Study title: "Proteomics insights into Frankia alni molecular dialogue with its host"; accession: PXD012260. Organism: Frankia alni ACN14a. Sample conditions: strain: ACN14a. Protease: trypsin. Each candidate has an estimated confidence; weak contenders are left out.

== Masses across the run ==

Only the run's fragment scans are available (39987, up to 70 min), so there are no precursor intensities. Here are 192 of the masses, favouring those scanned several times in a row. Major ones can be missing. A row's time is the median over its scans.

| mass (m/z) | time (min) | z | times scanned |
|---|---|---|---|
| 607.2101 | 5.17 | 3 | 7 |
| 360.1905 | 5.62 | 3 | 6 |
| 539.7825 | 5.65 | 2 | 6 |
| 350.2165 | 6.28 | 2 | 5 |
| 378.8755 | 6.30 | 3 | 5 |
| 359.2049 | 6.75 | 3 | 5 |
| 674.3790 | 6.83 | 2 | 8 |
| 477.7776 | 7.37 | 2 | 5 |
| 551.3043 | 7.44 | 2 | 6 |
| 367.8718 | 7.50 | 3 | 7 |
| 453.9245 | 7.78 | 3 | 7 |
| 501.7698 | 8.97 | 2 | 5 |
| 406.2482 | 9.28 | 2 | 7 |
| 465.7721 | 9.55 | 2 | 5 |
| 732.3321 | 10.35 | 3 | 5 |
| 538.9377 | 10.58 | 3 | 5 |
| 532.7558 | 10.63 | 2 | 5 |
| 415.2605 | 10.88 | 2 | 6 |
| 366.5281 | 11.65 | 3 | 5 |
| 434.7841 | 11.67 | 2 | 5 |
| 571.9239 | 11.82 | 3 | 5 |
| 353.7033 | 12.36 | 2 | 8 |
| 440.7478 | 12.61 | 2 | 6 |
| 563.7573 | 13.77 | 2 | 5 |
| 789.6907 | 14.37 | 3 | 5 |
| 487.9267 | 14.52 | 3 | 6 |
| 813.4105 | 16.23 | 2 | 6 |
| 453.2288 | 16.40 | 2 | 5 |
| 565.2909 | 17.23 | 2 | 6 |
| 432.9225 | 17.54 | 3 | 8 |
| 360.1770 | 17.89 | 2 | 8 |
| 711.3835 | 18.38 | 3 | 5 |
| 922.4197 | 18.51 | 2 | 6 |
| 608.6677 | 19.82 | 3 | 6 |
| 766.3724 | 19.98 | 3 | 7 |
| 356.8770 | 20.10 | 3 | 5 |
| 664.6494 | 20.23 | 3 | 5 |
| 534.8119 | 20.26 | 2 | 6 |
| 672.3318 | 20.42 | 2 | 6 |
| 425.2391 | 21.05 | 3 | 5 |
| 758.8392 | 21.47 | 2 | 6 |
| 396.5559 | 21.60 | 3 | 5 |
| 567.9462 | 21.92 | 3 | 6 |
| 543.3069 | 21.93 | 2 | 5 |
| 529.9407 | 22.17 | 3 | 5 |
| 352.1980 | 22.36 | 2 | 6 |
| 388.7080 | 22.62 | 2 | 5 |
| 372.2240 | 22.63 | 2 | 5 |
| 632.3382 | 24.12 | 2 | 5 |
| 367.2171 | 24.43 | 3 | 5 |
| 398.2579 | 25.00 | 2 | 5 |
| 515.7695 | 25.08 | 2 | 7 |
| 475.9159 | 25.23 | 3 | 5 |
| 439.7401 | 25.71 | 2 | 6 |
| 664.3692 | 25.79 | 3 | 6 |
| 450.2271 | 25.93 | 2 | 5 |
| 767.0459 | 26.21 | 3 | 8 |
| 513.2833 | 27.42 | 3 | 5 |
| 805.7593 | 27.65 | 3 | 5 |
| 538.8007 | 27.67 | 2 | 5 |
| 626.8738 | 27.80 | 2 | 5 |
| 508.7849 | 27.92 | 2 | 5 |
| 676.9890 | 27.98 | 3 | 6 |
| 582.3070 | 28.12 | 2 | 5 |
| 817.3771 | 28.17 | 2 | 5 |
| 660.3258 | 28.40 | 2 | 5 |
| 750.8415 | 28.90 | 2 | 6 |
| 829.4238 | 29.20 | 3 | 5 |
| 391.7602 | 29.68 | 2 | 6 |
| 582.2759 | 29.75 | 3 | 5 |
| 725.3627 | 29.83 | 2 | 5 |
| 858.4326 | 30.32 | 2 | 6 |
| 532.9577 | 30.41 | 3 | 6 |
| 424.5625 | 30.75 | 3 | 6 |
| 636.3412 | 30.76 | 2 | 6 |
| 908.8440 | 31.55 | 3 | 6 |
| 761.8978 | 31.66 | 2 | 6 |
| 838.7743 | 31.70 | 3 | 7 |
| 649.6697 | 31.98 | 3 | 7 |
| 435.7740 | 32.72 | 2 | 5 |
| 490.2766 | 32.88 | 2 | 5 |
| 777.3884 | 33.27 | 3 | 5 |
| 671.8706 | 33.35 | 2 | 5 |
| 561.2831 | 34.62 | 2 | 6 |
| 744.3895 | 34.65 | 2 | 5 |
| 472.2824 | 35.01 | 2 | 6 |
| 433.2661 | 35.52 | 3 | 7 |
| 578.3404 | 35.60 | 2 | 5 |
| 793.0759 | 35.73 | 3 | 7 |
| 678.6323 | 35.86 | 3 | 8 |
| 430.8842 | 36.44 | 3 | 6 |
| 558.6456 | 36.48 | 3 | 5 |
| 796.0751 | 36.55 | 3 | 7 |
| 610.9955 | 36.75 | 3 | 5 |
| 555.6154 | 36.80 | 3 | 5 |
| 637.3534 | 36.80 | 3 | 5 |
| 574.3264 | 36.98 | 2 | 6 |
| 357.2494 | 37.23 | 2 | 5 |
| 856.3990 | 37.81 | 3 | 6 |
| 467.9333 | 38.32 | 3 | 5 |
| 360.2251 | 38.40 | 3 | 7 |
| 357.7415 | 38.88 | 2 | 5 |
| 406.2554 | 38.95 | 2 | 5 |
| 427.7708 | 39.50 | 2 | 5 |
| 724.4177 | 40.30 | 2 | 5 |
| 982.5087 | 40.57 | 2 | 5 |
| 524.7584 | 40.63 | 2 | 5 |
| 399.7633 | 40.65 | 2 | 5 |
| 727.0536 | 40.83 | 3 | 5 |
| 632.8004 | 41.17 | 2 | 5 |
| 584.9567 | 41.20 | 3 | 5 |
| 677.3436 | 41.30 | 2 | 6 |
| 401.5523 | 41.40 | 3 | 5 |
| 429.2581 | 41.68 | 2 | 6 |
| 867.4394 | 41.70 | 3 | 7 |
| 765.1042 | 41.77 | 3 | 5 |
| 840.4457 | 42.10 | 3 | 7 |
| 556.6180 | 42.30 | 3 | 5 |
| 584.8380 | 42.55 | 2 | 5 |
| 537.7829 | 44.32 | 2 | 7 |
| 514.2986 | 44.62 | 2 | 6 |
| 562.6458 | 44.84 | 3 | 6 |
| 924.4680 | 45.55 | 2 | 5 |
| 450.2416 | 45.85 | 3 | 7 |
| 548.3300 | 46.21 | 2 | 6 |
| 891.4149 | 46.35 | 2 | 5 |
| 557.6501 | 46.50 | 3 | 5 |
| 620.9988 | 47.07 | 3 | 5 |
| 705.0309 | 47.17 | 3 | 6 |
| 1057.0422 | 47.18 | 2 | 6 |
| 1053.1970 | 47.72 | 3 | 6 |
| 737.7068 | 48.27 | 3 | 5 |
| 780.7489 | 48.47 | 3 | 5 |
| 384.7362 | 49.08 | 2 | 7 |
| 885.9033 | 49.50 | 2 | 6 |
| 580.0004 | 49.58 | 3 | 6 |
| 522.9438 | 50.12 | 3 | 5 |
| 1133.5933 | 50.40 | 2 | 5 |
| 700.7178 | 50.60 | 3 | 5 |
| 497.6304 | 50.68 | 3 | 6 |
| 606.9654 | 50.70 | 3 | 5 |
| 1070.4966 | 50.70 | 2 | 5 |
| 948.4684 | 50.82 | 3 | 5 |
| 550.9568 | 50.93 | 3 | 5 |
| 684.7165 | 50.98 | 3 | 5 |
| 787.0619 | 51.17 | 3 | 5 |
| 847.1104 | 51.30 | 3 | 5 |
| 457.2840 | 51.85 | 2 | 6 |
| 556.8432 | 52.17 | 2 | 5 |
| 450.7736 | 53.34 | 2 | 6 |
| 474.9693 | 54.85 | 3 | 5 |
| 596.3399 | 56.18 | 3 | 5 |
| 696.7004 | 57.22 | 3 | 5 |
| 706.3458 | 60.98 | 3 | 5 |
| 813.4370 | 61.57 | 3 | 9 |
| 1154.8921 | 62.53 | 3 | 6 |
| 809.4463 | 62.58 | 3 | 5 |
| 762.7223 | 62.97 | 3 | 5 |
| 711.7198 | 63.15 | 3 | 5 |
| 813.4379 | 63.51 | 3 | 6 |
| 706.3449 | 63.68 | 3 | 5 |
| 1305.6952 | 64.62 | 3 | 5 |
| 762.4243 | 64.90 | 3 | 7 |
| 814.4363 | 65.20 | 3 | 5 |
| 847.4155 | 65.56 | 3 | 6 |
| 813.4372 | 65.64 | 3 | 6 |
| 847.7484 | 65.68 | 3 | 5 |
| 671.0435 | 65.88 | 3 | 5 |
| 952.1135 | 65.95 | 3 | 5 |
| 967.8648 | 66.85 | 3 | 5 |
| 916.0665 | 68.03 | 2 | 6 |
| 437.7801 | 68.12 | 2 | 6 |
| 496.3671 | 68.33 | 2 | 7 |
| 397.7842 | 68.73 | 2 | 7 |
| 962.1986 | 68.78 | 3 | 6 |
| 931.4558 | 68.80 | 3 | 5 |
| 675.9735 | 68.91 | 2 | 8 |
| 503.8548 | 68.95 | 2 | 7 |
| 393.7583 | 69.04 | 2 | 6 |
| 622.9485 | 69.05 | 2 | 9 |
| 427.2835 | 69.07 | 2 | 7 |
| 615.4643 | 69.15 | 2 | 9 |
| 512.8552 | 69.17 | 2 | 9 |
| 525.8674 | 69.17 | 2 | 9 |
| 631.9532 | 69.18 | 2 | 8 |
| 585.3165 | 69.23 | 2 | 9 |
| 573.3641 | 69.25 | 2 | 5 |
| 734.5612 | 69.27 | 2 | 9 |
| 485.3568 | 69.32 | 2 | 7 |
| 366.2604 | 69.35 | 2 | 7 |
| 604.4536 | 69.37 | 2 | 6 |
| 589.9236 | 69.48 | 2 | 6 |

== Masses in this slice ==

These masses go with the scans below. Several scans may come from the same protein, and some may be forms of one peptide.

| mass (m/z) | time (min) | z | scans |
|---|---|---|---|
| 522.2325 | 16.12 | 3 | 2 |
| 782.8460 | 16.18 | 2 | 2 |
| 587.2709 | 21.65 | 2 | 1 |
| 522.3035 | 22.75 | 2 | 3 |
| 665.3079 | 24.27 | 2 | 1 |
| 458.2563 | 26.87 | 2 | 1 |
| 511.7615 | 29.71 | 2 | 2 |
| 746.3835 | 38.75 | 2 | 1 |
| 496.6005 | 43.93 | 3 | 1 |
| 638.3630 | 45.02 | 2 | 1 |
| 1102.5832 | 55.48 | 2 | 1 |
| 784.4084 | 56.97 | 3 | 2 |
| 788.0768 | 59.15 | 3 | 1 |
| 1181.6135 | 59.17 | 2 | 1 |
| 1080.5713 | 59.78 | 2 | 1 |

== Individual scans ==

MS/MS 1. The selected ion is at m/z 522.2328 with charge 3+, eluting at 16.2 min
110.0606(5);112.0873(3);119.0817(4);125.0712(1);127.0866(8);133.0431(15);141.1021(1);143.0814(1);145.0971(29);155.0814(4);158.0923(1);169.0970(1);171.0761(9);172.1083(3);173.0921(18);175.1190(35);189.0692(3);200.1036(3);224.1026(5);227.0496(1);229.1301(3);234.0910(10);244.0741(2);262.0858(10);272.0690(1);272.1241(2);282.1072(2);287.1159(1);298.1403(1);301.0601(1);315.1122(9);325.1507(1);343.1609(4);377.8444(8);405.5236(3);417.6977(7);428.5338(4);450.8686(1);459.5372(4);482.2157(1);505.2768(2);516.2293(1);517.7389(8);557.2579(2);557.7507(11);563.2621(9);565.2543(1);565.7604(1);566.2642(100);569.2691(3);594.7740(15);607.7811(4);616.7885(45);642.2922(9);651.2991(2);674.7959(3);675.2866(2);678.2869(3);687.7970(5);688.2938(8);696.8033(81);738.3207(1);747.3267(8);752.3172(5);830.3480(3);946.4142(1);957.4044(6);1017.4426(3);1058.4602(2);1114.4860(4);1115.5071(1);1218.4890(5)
Explained peaks: 566.2642: y9^2, 696.8033: y11^2, 616.7885: y10^2, 175.1190: y1, 145.0971: a2, 173.0921: b2, 133.0431: immonium C(cam), 557.7507: y9-17^2, 234.0910: internal TC(cam)-28, 262.0858: internal TC(cam), 563.2621: y4, 315.1122: b3-18, 747.3267: y12^2, 688.2938: y11-17^2, 517.7389: y8^2, 417.6977: y6^2, 687.7970: y11-18^2, 1114.4860: y9-17, 155.0814: b2-18, 607.7811: y10-18^2, 112.0873: immonium R-17, 569.2691: internal PAERD, 1017.4426: y8-17, 678.2869: y5, 244.0741: internal TC(cam)-18, 557.2579: y9-18^2, 738.3207: y12-18^2, 141.1021: internal PA-28, 158.0923: y1-17, 298.1403: internal PAE, 516.2293: precursor-18^3, 169.0970: internal PA, 482.2157: y7^2
Peptide: ATC(cam)TPAERDC(cam)LDR
Assignment confidence: 0.99

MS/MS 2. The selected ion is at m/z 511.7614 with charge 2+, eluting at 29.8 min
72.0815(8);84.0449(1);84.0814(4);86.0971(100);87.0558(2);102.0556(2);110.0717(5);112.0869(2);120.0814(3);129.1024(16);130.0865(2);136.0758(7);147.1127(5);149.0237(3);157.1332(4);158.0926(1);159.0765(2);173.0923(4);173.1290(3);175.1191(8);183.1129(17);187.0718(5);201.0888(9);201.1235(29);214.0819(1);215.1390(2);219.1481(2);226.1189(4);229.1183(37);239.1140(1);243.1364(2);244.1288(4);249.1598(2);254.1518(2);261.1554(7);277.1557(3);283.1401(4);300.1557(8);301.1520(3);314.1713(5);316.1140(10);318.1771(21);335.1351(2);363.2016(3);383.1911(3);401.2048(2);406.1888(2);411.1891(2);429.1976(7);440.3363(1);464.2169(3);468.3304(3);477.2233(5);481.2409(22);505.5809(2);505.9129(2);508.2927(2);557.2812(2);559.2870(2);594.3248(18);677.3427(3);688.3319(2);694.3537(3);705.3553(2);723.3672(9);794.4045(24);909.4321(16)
Explained peaks: 86.0971: immonium L/I, 229.1183: b2, 201.1235: a2, 794.4045: y7, 481.2409: y4, 318.1771: y3, 594.3248: y5, 909.4321: y8, 129.1024: y1-18, 316.1140: internal DAE, 723.3672: y6, 201.0888: internal AE, 300.1557: b3, 429.1976: b4, 261.1554: y2, 136.0758: immonium Y, 314.1713: internal AEL, 187.0718: internal DA, 147.1127: y1, 173.0923: internal AE-28, 84.0814: immonium K-17, 244.1288: y2-17, 301.1520: y3-17, 464.2169: y4-17, 277.1557: internal LY, 249.1598: internal LY-28, 401.2048: a4, 159.0765: internal DA-28, 130.0865: y1-17, 335.1351: internal YGN, 243.1364: internal EL, 102.0556: immonium E, 215.1390: internal EL-28, 411.1891: b4-18, 87.0558: immonium N, 84.0449: immonium E-18
Peptide: LDAELYGNK
Assignment confidence: 0.99

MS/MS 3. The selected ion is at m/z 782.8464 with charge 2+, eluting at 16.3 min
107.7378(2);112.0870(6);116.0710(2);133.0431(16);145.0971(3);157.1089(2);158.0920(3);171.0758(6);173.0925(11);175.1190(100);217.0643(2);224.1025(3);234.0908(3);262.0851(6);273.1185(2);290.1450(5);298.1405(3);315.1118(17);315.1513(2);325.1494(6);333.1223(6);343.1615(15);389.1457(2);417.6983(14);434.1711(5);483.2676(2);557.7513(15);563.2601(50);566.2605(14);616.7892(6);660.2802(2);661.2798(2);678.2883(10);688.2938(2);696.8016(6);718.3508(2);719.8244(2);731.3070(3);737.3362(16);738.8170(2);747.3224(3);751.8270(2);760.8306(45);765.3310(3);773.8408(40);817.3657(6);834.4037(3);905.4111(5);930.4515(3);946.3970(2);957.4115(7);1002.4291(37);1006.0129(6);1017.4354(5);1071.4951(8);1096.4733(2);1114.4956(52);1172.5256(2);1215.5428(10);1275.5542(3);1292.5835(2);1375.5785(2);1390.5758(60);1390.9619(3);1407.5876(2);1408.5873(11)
The same neutral mass as scan 1, in a different charge state and at about the same time. Shared peaks include scan 1's y1, y4, y5, y6^2, y9^2, y10^2, y11^2 and y12^2.
Explained peaks: 175.1190: y1, 1390.5758: b12, 1114.4956: y9-17, 563.2601: y4, 773.8408: precursor-18^2, 1002.4291: b9, 315.1118: b3-18, 133.0431: immonium C(cam), 557.7513: y9-17^2, 417.6983: y6^2, 566.2605: y9^2, 173.0925: b2, 678.2883: y5, 1215.5428: y10-17, 333.1223: b3, 262.0851: internal TC(cam), 696.8016: y11^2, 817.3657: y6-17, 112.0870: immonium R-17, 616.7892: y10^2, 290.1450: y2, 1017.4354: y8-17, 434.1711: b4, 145.0971: a2, 298.1405: internal PAE, 1275.5542: b11, 747.3224: y12^2, 158.0920: y1-17, 234.0908: internal TC(cam)-28, 731.3070: b7, 946.3970: y7-17, 1375.5785: y11-17, 738.8170: y12-17^2, 273.1185: y2-17, 660.2802: y5-18, 157.1089: y1-18, 688.2938: y11-17^2
Peptide: ATC(cam)TPAERDC(cam)LDR
Assignment confidence: 0.99

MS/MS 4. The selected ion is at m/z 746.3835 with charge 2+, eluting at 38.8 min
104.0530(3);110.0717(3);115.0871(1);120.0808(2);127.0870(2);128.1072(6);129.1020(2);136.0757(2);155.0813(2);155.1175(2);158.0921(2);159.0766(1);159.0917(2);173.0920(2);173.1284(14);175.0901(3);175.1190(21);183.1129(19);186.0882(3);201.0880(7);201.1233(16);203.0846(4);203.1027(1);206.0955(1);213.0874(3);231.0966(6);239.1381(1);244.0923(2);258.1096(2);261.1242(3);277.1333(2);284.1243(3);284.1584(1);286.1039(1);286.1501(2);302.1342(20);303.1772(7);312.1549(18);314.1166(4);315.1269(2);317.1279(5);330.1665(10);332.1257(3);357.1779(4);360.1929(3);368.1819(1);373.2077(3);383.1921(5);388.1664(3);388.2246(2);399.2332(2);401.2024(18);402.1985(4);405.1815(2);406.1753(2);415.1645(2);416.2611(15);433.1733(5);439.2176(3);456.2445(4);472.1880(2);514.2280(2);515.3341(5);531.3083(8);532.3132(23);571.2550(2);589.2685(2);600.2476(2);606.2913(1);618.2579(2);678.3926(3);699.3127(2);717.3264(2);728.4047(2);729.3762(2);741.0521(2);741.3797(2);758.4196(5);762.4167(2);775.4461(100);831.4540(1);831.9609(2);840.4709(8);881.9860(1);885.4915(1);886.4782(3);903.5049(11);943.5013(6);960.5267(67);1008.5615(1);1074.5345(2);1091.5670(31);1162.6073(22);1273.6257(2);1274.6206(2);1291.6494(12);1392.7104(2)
Explained peaks: 775.4461: y6, 960.5267: y8, 1091.5670: y9, 1162.6073: y10, 175.1190: y1, 302.1342: internal TEA, 183.1129: b2-18, 312.1549: b3-18, 401.2024: b4, 201.1233: b2, 416.2611: y3, 173.1284: a2, 1291.6494: y11, 903.5049: y7, 330.1665: b3, 201.0880: internal EA, 303.1772: y2, 231.0966: internal TE, 943.5013: y8-17, 515.3341: y4, 317.1279: internal MGQ, 433.1733: internal TEAM, 758.4196: y6-17, 383.1921: b4-18, 203.0846: internal AM, 314.1166: internal EAM-18, 213.0874: internal TE-18, 360.1929: internal PYV, 104.0530: immonium M, 678.3926: y5, 261.1242: internal PY, 284.1243: internal TEA-18, 373.2077: a4, 886.4782: y7-17, 388.1664: internal AMGQ, 186.0882: internal GQ, 332.1257: internal EAM, 175.0901: internal AM-28, 514.2280: b5-18, 571.2550: b6-18, 388.2246: y6^2, 1074.5345: y9-17, 699.3127: b7-18, 589.2685: b6, 136.0757: immonium Y, 1274.6206: y11-17, 173.0920: internal EA-28, 399.2332: y3-17, 158.0921: y1-17, 1273.6257: y11-18, 717.3264: b7, 286.1501: y2-17, 203.1027: internal TE-28
Peptide: VTEAMGQPYVLQR
Assignment confidence: 0.99

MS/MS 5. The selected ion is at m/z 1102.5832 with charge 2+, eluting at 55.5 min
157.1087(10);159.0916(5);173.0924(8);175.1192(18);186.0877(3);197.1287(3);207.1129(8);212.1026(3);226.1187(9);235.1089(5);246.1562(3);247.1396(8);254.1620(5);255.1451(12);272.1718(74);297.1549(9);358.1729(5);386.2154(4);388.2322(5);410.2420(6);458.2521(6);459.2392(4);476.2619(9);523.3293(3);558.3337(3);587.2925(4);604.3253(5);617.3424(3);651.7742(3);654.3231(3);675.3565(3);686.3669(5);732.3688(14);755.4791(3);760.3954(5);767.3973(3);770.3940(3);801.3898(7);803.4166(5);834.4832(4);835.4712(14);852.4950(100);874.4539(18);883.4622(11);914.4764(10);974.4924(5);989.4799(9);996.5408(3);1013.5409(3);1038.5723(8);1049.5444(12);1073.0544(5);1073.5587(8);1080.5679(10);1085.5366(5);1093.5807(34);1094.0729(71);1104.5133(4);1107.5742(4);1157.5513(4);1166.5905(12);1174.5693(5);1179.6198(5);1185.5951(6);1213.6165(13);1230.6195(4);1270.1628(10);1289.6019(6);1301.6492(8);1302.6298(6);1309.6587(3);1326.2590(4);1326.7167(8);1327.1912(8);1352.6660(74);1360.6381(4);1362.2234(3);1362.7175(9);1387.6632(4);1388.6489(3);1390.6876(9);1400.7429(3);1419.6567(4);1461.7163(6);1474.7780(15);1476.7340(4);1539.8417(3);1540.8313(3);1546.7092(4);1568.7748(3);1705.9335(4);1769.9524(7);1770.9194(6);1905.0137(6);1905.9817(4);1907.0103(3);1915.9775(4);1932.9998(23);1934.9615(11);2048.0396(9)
Explained peaks: 852.4950: b8, 1352.6660: y11, 272.1718: y2, 1094.0729: precursor-17^2, 1093.5807: precursor-18^2, 1932.9998: b17, 175.1192: y1, 835.4712: b8-17, 255.1451: y2-17, 1166.5905: y10, 157.1087: y1-18, 2048.0396: y18, 207.1129: internal SF-28, 1038.5723: b9, 159.0916: immonium W, 235.1089: internal SF, 254.1620: b2, 1915.9775: b17-17, 834.4832: b8-18, 523.3293: b5, 197.1287: internal PV, 1539.8417: b14
Peptide: RPVVALTDWPASFVTYEPR
Assignment confidence: 0.90

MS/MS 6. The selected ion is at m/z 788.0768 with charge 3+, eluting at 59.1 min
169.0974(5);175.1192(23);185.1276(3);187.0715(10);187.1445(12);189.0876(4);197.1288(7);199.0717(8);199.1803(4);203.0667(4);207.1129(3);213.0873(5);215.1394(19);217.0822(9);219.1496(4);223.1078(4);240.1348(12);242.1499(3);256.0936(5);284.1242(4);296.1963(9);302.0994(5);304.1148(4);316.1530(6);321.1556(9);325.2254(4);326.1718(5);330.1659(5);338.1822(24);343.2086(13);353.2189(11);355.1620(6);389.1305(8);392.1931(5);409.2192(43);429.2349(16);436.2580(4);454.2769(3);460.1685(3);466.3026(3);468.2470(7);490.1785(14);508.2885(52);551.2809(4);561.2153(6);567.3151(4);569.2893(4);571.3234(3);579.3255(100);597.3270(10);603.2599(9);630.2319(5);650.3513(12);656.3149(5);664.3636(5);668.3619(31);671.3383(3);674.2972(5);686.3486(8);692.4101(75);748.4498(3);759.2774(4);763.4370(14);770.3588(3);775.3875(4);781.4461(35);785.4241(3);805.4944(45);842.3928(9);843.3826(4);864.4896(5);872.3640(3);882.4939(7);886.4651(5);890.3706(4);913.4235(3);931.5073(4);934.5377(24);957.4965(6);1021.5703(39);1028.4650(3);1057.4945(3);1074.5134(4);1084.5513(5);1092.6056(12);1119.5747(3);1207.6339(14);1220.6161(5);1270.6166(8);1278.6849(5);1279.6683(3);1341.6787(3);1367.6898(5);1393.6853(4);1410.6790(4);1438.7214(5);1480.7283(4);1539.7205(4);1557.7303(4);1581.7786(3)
Explained peaks: 579.3255: y5, 692.4101: y6, 508.2885: y4, 805.4944: y7, 409.2192: y3, 1021.5703: y9, 781.4461: b8, 668.3619: b7, 934.5377: y8, 338.1822: y2, 175.1192: y1, 215.1394: b2, 429.2349: b4, 1207.6339: y11, 763.4370: b8-18, 650.3513: b7-18, 1092.6056: y10, 240.1348: internal PAA, 187.1445: a2, 353.2189: internal PAAL, 187.0715: internal DA, 597.3270: b6, 217.0822: internal SE, 296.1963: b3-18, 321.1556: y2-17, 1270.6166: b13, 199.0717: internal SE-18, 389.1305: internal SDAD, 197.1288: b2-18, 882.4939: b9, 316.1530: internal TVD, 355.1620: internal DPAA, 302.0994: internal DAD, 392.1931: y3-17, 169.0974: internal PA, 213.0873: internal DP, 864.4896: b9-18, 330.1659: internal SEL, 1084.5513: b11, 284.1242: internal DPA, 1557.7303: b16, 1480.7283: y14, 189.0876: internal TS, 1393.6853: y13, 1410.6790: b15-18, 1539.7205: b16-18, 203.0667: internal SD, 304.1148: internal TSD, 1581.7786: y15, 185.1276: internal AL, 242.1499: internal AVA
Peptide: LTVDPAALTSDADASELLAVAYR
Assignment confidence: 0.99

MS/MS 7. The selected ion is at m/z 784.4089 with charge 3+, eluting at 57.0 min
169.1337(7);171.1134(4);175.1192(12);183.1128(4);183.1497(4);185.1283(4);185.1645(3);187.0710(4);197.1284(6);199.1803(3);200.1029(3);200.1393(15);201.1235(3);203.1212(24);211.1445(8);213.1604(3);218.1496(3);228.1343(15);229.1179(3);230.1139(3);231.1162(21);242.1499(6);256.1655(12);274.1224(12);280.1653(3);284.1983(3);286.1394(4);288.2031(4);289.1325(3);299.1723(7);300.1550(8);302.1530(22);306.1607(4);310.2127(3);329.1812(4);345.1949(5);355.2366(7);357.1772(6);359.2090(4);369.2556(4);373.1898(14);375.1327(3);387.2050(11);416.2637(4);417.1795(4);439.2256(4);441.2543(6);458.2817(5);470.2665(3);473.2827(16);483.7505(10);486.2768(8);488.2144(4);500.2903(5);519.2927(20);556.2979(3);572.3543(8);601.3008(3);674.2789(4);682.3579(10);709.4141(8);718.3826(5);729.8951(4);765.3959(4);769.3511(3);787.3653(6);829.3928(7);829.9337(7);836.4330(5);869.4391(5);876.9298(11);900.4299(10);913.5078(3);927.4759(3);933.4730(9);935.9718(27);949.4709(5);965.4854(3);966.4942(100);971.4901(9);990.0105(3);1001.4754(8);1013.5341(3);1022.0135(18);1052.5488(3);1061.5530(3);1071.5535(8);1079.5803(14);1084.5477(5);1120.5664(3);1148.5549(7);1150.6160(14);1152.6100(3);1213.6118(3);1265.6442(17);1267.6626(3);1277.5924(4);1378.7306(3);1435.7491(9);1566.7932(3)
Explained peaks: 966.4942: y8, 203.1212: a2, 302.1530: b3, 231.1162: b2, 1265.6442: y11, 473.2827: y4, 1150.6160: y10, 373.1898: b4, 1079.5803: y9, 175.1192: y1, 274.1224: internal MAA, 256.1655: internal AAL, 387.2050: internal MAAL, 876.9298: y16^2, 483.7505: y8^2, 1435.7491: y13, 933.4730: y17^2, 709.4141: y6, 211.1445: internal LP, 486.2768: b5, 572.3543: y5, 300.1550: internal LGE, 355.2366: internal ALLG, 242.1499: internal QL, 357.1772: internal GLDA, 869.4391: y7, 718.3826: y13^2, 345.1949: a4, 949.4709: y8-17, 458.2817: a5, 417.1795: internal MGLD, 187.0710: internal GE, 171.1134: internal LG, 185.1283: internal AL, 183.1497: internal LP-28, 416.2637: y3, 288.2031: y2, 286.1394: internal GLD, 284.1983: internal LLG, 1052.5488: y20-17^2, 1378.7306: y12, 201.1235: internal LD-28, 1566.7932: y14, 990.0105: y18^2, 375.1327: internal GEMG, 229.1179: internal LD
Peptide: VMAALLGEMGLDALPC(cam)HVGQLR
Assignment confidence: 0.99
Apparently also in the isolation window: NLASAVAGETYEFTAM(ox)YPGFAK (3+), giving 218.1496: y2, 228.1343: b2, 299.1723: b3, 519.2927: y5, 682.3579: y6, 829.3928: y7, 900.4299: y8, 1001.4754: y9, 1277.5924: y11

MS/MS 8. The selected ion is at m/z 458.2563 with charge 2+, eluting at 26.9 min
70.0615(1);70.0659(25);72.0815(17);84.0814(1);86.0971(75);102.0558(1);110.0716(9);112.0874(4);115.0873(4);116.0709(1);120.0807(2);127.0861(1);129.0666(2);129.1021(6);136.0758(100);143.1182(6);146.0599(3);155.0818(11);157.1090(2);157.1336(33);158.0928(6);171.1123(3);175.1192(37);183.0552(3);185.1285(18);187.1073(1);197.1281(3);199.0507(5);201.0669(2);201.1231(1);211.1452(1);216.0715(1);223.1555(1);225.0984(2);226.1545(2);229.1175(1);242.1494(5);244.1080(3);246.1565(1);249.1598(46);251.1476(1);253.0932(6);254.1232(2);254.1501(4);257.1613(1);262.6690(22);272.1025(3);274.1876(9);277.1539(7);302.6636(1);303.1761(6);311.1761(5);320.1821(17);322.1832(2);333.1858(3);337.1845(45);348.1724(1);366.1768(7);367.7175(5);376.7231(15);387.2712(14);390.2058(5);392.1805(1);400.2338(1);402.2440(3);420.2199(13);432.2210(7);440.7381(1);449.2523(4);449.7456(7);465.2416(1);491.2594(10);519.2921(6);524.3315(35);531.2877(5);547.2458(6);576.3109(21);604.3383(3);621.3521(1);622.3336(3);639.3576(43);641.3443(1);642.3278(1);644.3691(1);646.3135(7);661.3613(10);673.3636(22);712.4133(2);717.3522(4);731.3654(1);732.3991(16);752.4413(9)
Explained peaks: 136.0758: immonium Y, 86.0971: immonium L/I, 249.1598: a2, 639.3576: y5, 175.1192: y1, 524.3315: y4, 262.6690: y4^2, 320.1821: y5^2, 72.0815: immonium V, 376.7231: y6^2, 387.2712: y3, 274.1876: y2, 752.4413: y6, 110.0716: immonium H, 449.7456: precursor-17^2, 277.1539: b2, 366.1768: internal LDH, 158.0928: y1-17, 253.0932: internal DH, 367.7175: y6-18^2, 311.1761: y5-18^2, 112.0874: immonium R-17, 449.2523: precursor-18^2, 622.3336: y5-17, 225.0984: internal DH-28, 157.1090: y1-18, 621.3521: y5-18, 229.1175: internal LD, 392.1805: b3, 642.3278: b5, 257.1613: y2-17, 201.1231: internal LD-28
Peptide: YLDHLVR
Assignment confidence: 0.99
Apparently also in the isolation window: ALAGLTGSAR (2+), giving 185.1285: b2, 246.1565: y2, 333.1858: y3, 491.2594: y5, 604.3383: y6, 661.3613: y7, 732.3991: y8

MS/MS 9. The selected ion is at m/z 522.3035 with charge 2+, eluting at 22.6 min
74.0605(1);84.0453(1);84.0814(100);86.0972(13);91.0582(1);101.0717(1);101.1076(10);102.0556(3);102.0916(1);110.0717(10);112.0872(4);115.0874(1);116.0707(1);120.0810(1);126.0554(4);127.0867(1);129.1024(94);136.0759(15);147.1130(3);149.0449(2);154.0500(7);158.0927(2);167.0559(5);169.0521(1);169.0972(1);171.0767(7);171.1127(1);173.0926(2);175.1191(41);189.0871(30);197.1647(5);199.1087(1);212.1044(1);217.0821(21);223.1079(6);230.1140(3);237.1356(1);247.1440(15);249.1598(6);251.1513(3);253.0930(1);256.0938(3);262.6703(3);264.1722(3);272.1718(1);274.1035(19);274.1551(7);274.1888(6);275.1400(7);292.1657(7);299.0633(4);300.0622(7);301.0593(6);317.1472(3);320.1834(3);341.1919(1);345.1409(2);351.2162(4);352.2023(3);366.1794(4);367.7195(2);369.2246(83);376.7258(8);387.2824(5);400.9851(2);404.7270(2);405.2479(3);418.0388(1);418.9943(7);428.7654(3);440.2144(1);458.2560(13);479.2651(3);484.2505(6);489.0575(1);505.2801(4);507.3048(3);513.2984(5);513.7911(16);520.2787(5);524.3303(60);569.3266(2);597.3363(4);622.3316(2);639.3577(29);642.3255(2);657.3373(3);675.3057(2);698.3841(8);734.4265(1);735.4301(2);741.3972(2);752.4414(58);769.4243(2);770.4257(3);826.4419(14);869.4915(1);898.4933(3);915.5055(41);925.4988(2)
Compared with scan 8, the neutral mass is about 128.09 Da heavier. Recurring here: that scan's y1, y2, y4, y4^2, y5, y5^2, y6 and y6^2. Moved by the same mass: that scan's b2 to 405.2479 (b3 here), b3 to 520.2787 (b4 here), b5 to 770.4257 (b6 here).
Explained peaks: 84.0814: immonium K-17, 524.3303: y4, 752.4414: y6, 915.5055: y7, 175.1191: y1, 639.3577: y5, 513.7911: precursor-17^2, 136.0759: immonium Y, 86.0972: immonium L/I, 458.2560: y7^2, 101.1076: a1, 110.0717: immonium H, 376.7258: y6^2, 292.1657: b2, 274.1551: b2-18, 275.1400: b2-17, 274.1888: y2, 520.2787: b4, 513.2984: precursor-18^2, 112.0872: immonium R-17, 366.1794: internal LDH, 251.1513: internal HL, 262.6703: y4^2, 264.1722: a2, 507.3048: y4-17, 657.3373: b5, 320.1834: y5^2, 770.4257: b6, 405.2479: b3, 479.2651: internal LDHL, 622.3316: y5-17, 158.0927: y1-17, 367.7195: y6-18^2, 253.0930: internal DH, 734.4265: y6-18, 869.4915: b7
Peptide: KYLDHLVR
Assignment confidence: 0.99

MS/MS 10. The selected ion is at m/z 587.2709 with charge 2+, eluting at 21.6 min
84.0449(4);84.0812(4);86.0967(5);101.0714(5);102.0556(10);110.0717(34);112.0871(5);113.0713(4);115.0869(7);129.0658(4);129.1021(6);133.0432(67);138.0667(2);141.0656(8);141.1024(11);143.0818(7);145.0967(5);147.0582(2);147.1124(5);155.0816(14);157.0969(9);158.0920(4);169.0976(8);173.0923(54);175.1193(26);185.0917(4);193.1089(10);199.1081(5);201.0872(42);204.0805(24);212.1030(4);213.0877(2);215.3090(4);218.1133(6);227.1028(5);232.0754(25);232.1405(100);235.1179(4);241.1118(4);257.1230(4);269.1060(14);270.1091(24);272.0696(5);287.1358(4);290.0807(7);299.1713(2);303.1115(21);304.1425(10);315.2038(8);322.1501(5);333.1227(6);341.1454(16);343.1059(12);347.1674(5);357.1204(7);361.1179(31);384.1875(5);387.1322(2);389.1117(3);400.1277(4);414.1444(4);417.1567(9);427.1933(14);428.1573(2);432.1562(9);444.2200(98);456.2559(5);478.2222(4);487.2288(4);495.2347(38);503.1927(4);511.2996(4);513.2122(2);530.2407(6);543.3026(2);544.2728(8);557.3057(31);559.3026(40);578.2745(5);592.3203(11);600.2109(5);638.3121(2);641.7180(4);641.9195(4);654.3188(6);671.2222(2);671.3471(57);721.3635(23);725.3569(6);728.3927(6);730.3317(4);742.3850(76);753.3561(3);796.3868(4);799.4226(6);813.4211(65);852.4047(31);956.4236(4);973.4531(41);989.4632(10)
Explained peaks: 232.1405: y2, 444.2200: y4, 742.3850: y7, 133.0432: immonium C(cam), 813.4211: y8, 671.3471: y6, 173.0923: a2, 201.0872: b2, 973.4531: y9, 361.1179: b3, 557.3057: y5, 175.1193: y1, 232.0754: internal C(cam)A, 204.0805: internal C(cam)A-28, 270.1091: internal PDG, 303.1115: internal C(cam)AA, 427.1933: y4-17, 343.1059: b3-18, 102.0556: immonium E, 432.1562: b4, 417.1567: internal C(cam)AAN, 143.0818: internal AA, 115.0869: internal AA-28, 290.0807: internal EC(cam), 654.3188: y6-17, 725.3569: y7-17, 333.1227: a3, 347.1674: y3, 600.2109: b6-17, 112.0871: immonium R-17, 272.0696: internal EC(cam)-18, 86.0967: immonium L/I, 487.2288: y9^2, 503.1927: b5, 257.1230: internal AAN, 414.1444: b4-18, 158.0920: y1-17, 478.2222: y9-18^2, 956.4236: y9-17, 84.0449: immonium E-18, 299.1713: internal ANL, 213.0877: internal PD
Peptide: AEC(cam)AANLPDGR
Assignment confidence: 0.99
Apparently also in the isolation window: SPHMEAFQAR (2+), giving 185.0917: b2, 322.1501: b3, 592.3203: y5, 721.3635: y6, 852.4047: y7, 989.4632: y8

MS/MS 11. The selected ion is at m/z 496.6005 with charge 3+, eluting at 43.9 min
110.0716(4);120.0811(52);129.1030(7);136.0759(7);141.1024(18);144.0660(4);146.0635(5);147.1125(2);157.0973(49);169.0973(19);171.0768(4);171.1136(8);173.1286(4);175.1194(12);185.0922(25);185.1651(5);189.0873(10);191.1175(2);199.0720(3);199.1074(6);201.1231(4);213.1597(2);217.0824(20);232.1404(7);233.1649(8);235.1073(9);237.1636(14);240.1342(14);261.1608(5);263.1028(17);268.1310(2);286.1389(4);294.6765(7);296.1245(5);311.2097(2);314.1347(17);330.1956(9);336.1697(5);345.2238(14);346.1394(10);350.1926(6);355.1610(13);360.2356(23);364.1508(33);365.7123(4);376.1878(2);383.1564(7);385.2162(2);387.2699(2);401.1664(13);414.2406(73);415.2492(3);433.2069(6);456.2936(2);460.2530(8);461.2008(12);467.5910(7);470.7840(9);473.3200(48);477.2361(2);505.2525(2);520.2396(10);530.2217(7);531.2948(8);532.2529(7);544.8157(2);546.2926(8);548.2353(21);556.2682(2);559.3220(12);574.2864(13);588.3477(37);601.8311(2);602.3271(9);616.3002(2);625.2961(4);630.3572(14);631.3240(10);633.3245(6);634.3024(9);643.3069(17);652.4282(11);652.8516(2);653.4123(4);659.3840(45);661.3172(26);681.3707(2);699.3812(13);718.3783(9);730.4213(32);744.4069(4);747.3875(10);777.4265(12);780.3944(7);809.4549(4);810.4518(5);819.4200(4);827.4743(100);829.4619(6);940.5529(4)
Explained peaks: 827.4743: y8, 414.2406: y8^2, 120.0811: immonium F, 157.0973: a2, 473.3200: y4, 659.3840: y6, 588.3477: y5, 364.1508: internal TDF, 730.4213: y7, 661.3172: b6, 185.0922: b2, 360.2356: y3, 548.2353: b5, 217.0824: internal TD, 169.0973: internal PA, 141.1024: internal PA-28, 314.1347: internal PTD, 643.3069: b6-18, 263.1028: internal DF, 240.1342: internal PAA, 237.1636: y4^2, 574.2864: internal PTDFL, 355.1610: internal PAAD, 401.1664: b4, 461.2008: internal PTDF, 346.1394: internal TDF-18, 189.0873: internal TD-28, 520.2396: a5, 235.1073: internal DF-28, 470.7840: y9^2, 330.1956: y6^2, 233.1649: internal FL-28, 171.1136: internal LG, 530.2217: b5-18, 129.1030: y1-18, 467.5910: y13^3, 383.1564: b4-18, 294.6765: y5^2, 633.3245: a6, 199.1074: internal PT, 261.1608: internal FL, 810.4518: y8-17, 296.1245: internal PTD-18, 940.5529: y9, 365.7123: y7^2, 286.1389: b3, 199.0720: internal TD-18, 268.1310: b3-18, 147.1125: y1, 376.1878: internal DFL, 601.8311: y11^2, 477.2361: internal TDFL, 456.2936: y4-17
Peptide: SPTDFLPAADLGRK
Assignment confidence: 0.99
Apparently also in the isolation window: RLDM(ox)VLIEC(cam)VAR (3+), giving 175.1194: y1, 345.2238: y3, 505.2525: y4, 532.2529: b4, 631.3240: b5, 634.3024: y5, 744.4069: b6, 747.3875: y6

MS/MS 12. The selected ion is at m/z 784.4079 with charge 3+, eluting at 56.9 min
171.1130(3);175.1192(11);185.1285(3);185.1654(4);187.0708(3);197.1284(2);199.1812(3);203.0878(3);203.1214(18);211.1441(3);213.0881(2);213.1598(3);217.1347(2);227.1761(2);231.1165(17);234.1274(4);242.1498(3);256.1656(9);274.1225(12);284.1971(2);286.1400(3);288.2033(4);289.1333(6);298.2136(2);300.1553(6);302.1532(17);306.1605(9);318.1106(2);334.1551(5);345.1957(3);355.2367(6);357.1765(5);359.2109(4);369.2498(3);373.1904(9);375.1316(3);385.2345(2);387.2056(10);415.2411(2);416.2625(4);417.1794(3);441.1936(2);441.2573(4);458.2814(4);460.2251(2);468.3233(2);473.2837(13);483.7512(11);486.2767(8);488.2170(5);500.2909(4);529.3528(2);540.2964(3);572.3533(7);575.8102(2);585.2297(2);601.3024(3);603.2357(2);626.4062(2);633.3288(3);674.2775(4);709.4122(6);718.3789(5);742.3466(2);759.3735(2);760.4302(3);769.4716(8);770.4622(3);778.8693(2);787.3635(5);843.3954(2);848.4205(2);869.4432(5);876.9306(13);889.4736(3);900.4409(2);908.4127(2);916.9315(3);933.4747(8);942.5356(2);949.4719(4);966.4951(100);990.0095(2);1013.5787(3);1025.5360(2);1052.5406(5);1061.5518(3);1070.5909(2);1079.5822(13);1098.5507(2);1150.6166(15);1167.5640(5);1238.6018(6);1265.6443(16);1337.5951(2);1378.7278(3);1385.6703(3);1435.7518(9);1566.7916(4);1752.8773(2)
The same precursor as scan 7 and at about the same time. The peaks in common include scan 7's y11, y12, y13, y13^2, y14, y16^2, y17^2 and y18^2.
Explained peaks: 966.4951: y8, 203.1214: a2, 302.1532: b3, 231.1165: b2, 1265.6443: y11, 1150.6166: y10, 473.2837: y4, 1079.5822: y9, 876.9306: y16^2, 274.1225: internal MAA, 483.7512: y8^2, 175.1192: y1, 387.2056: internal MAAL, 373.1904: b4, 1435.7518: y13, 256.1656: internal AAL, 486.2767: b5, 933.4747: y17^2, 572.3533: y5, 709.4122: y6, 355.2367: internal ALLG, 300.1553: internal LGE, 1052.5406: y20-17^2, 869.4432: y7, 357.1765: internal GLDA, 718.3789: y13^2, 458.2814: a5, 288.2033: y2, 949.4719: y8-17, 1566.7916: y14, 416.2625: y3, 369.2498: internal AALL, 286.1400: internal GLD, 1378.7278: y12, 417.1794: internal MGLD, 345.1957: a4, 171.1130: internal LG, 242.1498: internal QL, 187.0708: internal GE, 199.1812: internal LL-28, 375.1316: internal GEMG, 540.2964: y9^2, 185.1285: internal AL, 211.1441: internal LP, 633.3288: y11^2, 990.0095: y18^2, 284.1971: internal LLG, 848.4205: y15^2, 318.1106: internal GEM, 227.1761: internal LL, 575.8102: y10^2, 1025.5360: y19^2, 298.2136: internal ALL
Peptide: VMAALLGEMGLDALPC(cam)HVGQLR
Assignment confidence: 0.99
Apparently also in the isolation window: WFWFEGNFADYETNKIER (3+), giving 334.1551: b2, 760.4302: y6, 889.4736: y7, 1167.5640: y9, 1238.6018: y10, 1385.6703: y11

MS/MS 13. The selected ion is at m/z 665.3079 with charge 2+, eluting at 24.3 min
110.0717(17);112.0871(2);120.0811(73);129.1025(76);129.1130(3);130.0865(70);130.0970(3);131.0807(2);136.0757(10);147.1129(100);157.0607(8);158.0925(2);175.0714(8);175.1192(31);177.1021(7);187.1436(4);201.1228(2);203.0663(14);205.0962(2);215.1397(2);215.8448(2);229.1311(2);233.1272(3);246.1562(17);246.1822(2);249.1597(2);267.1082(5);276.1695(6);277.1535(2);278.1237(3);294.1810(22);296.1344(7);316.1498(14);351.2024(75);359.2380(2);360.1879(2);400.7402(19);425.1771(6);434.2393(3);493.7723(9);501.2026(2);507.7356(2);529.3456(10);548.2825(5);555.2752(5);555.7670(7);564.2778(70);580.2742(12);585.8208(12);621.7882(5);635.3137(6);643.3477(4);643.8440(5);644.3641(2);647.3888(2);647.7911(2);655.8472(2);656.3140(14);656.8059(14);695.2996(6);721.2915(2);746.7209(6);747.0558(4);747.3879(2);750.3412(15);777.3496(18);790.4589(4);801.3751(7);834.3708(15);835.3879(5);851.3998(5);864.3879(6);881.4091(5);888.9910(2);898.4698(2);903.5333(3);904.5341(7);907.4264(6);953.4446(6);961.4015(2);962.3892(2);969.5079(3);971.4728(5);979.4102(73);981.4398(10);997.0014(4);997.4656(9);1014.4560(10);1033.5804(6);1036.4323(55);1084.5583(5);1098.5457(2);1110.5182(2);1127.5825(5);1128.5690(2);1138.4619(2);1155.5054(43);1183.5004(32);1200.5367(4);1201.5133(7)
Explained peaks: 147.1129: y1, 129.1025: y1-18, 351.2024: y3, 120.0811: immonium F, 979.4102: b8, 564.2778: y9^2, 130.0865: y1-17, 1036.4323: b9, 1155.5054: a10, 1183.5004: b10, 294.1810: y2, 834.3708: y7-17, 750.3412: b6, 203.0663: b2, 316.1498: b3, 580.2742: y5, 136.0757: immonium Y, 1014.4560: y8, 175.0714: a2, 555.7670: y9-17^2, 177.1021: internal GF-28, 695.2996: y6, 864.3879: b7, 635.3137: b5, 276.1695: y2-18, 851.3998: y7, 548.2825: internal DLYR, 621.7882: y10^2, 555.2752: y9-18^2, 129.1130: immonium R, 961.4015: b8-18, 277.1535: y2-17, 112.0871: immonium R-17, 507.7356: y8^2, 205.0962: internal GF, 1110.5182: y9-17, 962.3892: b8-17, 501.2026: internal RDND
Peptide: SDLYRDNDGFK
Assignment confidence: 0.99
Apparently also in the isolation window: LTEADRDAVLAR (2+), giving 175.1192: y1, 215.1397: b2, 246.1562: y2, 359.2380: y3, 529.3456: y5, 801.3751: b7, 971.4728: b9, 1084.5583: b10

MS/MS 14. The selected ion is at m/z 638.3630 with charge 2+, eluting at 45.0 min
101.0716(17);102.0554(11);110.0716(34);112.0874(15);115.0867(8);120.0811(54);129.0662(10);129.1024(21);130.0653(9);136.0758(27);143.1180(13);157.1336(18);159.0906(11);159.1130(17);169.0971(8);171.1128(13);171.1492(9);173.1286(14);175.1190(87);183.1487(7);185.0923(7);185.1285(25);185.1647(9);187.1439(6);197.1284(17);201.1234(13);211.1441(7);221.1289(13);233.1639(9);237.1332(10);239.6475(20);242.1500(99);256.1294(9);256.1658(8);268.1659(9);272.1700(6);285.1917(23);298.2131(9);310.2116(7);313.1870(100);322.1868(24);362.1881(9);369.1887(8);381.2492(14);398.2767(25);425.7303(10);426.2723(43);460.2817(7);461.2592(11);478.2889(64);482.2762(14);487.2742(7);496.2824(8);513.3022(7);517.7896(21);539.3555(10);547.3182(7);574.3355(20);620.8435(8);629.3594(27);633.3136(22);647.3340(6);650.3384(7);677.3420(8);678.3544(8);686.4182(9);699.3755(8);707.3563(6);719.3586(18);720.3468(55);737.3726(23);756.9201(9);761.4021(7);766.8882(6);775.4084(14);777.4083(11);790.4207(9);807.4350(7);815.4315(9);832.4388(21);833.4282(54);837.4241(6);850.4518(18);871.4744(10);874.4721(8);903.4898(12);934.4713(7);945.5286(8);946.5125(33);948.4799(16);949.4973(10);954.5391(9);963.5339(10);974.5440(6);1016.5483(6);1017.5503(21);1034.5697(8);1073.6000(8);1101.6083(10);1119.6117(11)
Explained peaks: 313.1870: b4, 242.1500: b3, 175.1190: y1, 478.2889: y3, 720.3468: y6-17, 833.4282: y7-17, 120.0811: immonium F, 426.2723: b5, 946.5125: y8-17, 629.3594: precursor-18^2, 185.1285: internal AL, 398.2767: a5, 322.1868: y2, 285.1917: a4, 737.3726: y6, 633.3136: y5-17, 832.4388: y7-18, 517.7896: y9^2, 1017.5503: y9-17, 574.3355: y10^2, 157.1336: internal AL-28, 850.4518: y7, 719.3586: y6-18, 101.0716: a2, 112.0874: immonium R-17, 173.1286: internal LS-28, 482.2762: y8^2, 201.1234: internal LS, 461.2592: y3-17, 1101.6083: b11, 129.0662: b2, 963.5339: y8, 425.7303: y7^2, 539.3555: b6, 954.5391: b10, 298.2131: internal LAL, 945.5286: y8-18, 256.1658: internal ALA, 369.1887: y6^2, 1034.5697: y9, 650.3384: y5, 460.2817: y3-18
Peptide: GALALLSGDRFR
Assignment confidence: 0.99

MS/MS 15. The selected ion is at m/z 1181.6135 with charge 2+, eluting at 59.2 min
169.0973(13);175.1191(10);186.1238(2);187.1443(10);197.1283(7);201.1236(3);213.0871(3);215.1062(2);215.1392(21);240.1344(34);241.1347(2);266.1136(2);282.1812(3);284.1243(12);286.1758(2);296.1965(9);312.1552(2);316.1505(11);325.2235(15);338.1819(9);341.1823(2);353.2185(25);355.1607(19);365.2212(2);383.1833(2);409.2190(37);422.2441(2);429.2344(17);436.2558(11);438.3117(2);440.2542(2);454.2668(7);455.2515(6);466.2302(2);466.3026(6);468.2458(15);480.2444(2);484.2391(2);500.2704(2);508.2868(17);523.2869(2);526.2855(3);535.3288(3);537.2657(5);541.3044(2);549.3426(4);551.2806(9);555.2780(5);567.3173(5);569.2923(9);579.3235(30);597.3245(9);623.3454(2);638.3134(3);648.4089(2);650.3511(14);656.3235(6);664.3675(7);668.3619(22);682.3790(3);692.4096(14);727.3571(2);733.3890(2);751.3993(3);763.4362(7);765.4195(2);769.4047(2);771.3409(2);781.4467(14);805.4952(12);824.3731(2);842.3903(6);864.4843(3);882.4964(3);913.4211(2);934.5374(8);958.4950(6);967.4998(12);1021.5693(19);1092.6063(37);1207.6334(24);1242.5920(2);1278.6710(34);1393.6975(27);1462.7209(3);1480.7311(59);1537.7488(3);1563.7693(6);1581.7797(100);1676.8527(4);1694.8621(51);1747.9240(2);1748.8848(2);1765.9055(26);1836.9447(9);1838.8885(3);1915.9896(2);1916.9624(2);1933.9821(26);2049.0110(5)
Same neutral mass as scan 6, at another charge and at about the same time. Recurring here: that scan's y7, y8, y9, y10, y11, y13, y14 and y15.
Explained peaks: 1581.7797: y15, 1480.7311: y14, 1694.8621: y16, 409.2190: y3, 1092.6063: y10, 1278.6710: y12, 240.1344: internal PAA, 579.3235: y5, 1393.6975: y13, 1765.9055: y17, 1933.9821: y19, 353.2185: internal PAAL, 1207.6334: y11, 668.3619: b7, 215.1392: b2, 355.1607: internal DPAA, 1021.5693: y9, 508.2868: y4, 429.2344: b4, 692.4096: y6, 650.3511: b7-18, 781.4467: b8, 169.0973: internal PA, 967.4998: y19^2, 284.1243: internal DPA, 805.4952: y7, 316.1505: internal TVD, 187.1443: a2, 175.1191: y1, 296.1965: b3-18, 1836.9447: y18, 597.3245: b6, 338.1819: y2, 934.5374: y8, 454.2668: internal PAALT, 197.1283: b2-18, 763.4362: b8-18, 958.4950: y19-18^2, 1563.7693: y15-18, 2049.0110: y20, 1676.8527: y16-18, 864.4843: b9-18, 882.4964: b9, 526.2855: b5, 1462.7209: y14-18, 213.0871: internal DP, 201.1236: internal TV, 312.1552: internal VDP, 1748.8848: y17-17, 1916.9624: y19-17, 286.1758: internal ALT, 1915.9896: y19-18
Peptide: LTVDPAALTSDADASELLAVAYR
Assignment confidence: 0.99

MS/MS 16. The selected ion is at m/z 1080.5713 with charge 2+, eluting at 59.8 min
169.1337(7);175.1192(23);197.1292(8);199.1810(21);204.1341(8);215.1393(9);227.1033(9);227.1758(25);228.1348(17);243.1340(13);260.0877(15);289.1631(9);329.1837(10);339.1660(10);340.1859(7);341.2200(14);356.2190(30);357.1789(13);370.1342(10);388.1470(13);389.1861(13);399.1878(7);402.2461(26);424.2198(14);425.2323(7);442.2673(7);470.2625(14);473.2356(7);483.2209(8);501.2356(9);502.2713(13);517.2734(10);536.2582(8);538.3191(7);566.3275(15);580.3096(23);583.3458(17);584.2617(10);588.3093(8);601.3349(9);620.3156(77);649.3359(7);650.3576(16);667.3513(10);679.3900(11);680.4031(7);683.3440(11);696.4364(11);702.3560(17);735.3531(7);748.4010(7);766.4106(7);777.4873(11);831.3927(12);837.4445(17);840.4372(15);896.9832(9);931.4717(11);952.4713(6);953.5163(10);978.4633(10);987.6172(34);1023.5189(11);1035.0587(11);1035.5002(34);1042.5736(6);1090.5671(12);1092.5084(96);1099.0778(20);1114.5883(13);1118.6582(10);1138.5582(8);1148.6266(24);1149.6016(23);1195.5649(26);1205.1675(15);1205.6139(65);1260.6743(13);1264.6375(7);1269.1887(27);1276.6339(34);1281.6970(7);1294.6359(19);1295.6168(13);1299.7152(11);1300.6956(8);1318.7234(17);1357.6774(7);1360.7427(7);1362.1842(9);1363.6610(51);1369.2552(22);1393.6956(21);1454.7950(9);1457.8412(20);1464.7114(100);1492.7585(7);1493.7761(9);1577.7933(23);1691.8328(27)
Explained peaks: 1464.7114: y14, 1092.5084: y10, 1363.6610: y13, 1276.6339: y12, 356.2190: b3, 1691.8328: y16, 402.2461: y3, 227.1758: b2, 175.1192: y1, 1577.7933: y15, 199.1810: a2, 583.3458: b5, 702.3560: y6, 228.1348: internal LN, 341.2200: internal LNI, 470.2625: internal LELN, 357.1789: internal ELN, 243.1340: internal LE, 831.3927: y7, 696.4364: b6, 978.4633: y8, 329.1837: internal NIT, 517.2734: y4, 339.1660: internal ELN-18, 289.1631: y2, 215.1393: internal IT, 197.1292: internal IT-18, 588.3093: y5, 442.2673: internal LNIT
Peptide: LLELNITSALGGFENADINR
Assignment confidence: 0.99
Apparently also in the isolation window: FSFTALVVVGDADGTVGVGYGK (2+), giving 204.1341: y2, 424.2198: y4, 483.2209: b4, 580.3096: y6, 766.4106: b7, 837.4445: y9, 952.4713: y10, 1023.5189: y11, 1195.5649: y13, 1294.6359: y14, 1393.6956: y15, 1492.7585: y16

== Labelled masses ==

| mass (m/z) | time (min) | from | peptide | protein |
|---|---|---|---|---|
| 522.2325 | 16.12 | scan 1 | ATC(cam)TPAERDC(cam)LDR | Glutathionylspermidine synthase pre-ATP-grasp-like domain-containing protein (Q0RGT8) |
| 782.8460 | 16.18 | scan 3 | ATC(cam)TPAERDC(cam)LDR | Glutathionylspermidine synthase pre-ATP-grasp-like domain-containing protein (Q0RGT8) |
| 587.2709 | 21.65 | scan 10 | AEC(cam)AANLPDGR | Glutathionylspermidine synthase pre-ATP-grasp-like domain-containing protein (Q0RGT8) |
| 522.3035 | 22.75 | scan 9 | KYLDHLVR | Glutathionylspermidine synthase pre-ATP-grasp-like domain-containing protein (Q0RGT8) |
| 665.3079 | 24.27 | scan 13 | SDLYRDNDGFK | Glutathionylspermidine synthase pre-ATP-grasp-like domain-containing protein (Q0RGT8) |
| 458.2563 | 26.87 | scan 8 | YLDHLVR | Glutathionylspermidine synthase pre-ATP-grasp-like domain-containing protein (Q0RGT8) |
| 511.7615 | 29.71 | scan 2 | LDAELYGNK | Glutathionylspermidine synthase pre-ATP-grasp-like domain-containing protein (Q0RGT8) |
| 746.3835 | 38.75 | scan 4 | VTEAMGQPYVLQR | Glutathionylspermidine synthase pre-ATP-grasp-like domain-containing protein (Q0RGT8) |
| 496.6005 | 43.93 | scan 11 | SPTDFLPAADLGRK | Glutathionylspermidine synthase pre-ATP-grasp-like domain-containing protein (Q0RGT8) |
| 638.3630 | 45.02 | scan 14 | GALALLSGDRFR | Glutathionylspermidine synthase pre-ATP-grasp-like domain-containing protein (Q0RGT8) |
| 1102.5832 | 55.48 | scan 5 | RPVVALTDWPASFVTYEPR | Glutathionylspermidine synthase pre-ATP-grasp-like domain-containing protein (Q0RGT8) |
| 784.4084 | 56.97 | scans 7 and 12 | VMAALLGEMGLDALPC(cam)HVGQLR | Glutathionylspermidine synthase pre-ATP-grasp-like domain-containing protein (Q0RGT8) |
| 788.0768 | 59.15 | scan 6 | LTVDPAALTSDADASELLAVAYR | Glutathionylspermidine synthase pre-ATP-grasp-like domain-containing protein (Q0RGT8) |
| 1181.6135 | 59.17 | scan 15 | LTVDPAALTSDADASELLAVAYR | Glutathionylspermidine synthase pre-ATP-grasp-like domain-containing protein (Q0RGT8) |
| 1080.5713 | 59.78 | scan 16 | LLELNITSALGGFENADINR | Glutathionylspermidine synthase pre-ATP-grasp-like domain-containing protein (Q0RGT8) |

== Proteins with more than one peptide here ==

- Scans 1, 2, 3, 4, 5, 6, 7, 8, 9, 10, 11, 12, 13, 14, 15 and 16: 13 peptides of Glutathionylspermidine synthase pre-ATP-grasp-like domain-containing protein (FRAAL4656, Q0RGT8). These scans cover residues 7-50, 124-154, 186-215, 218-239, 291-324 and 385-397 of its 472 residues.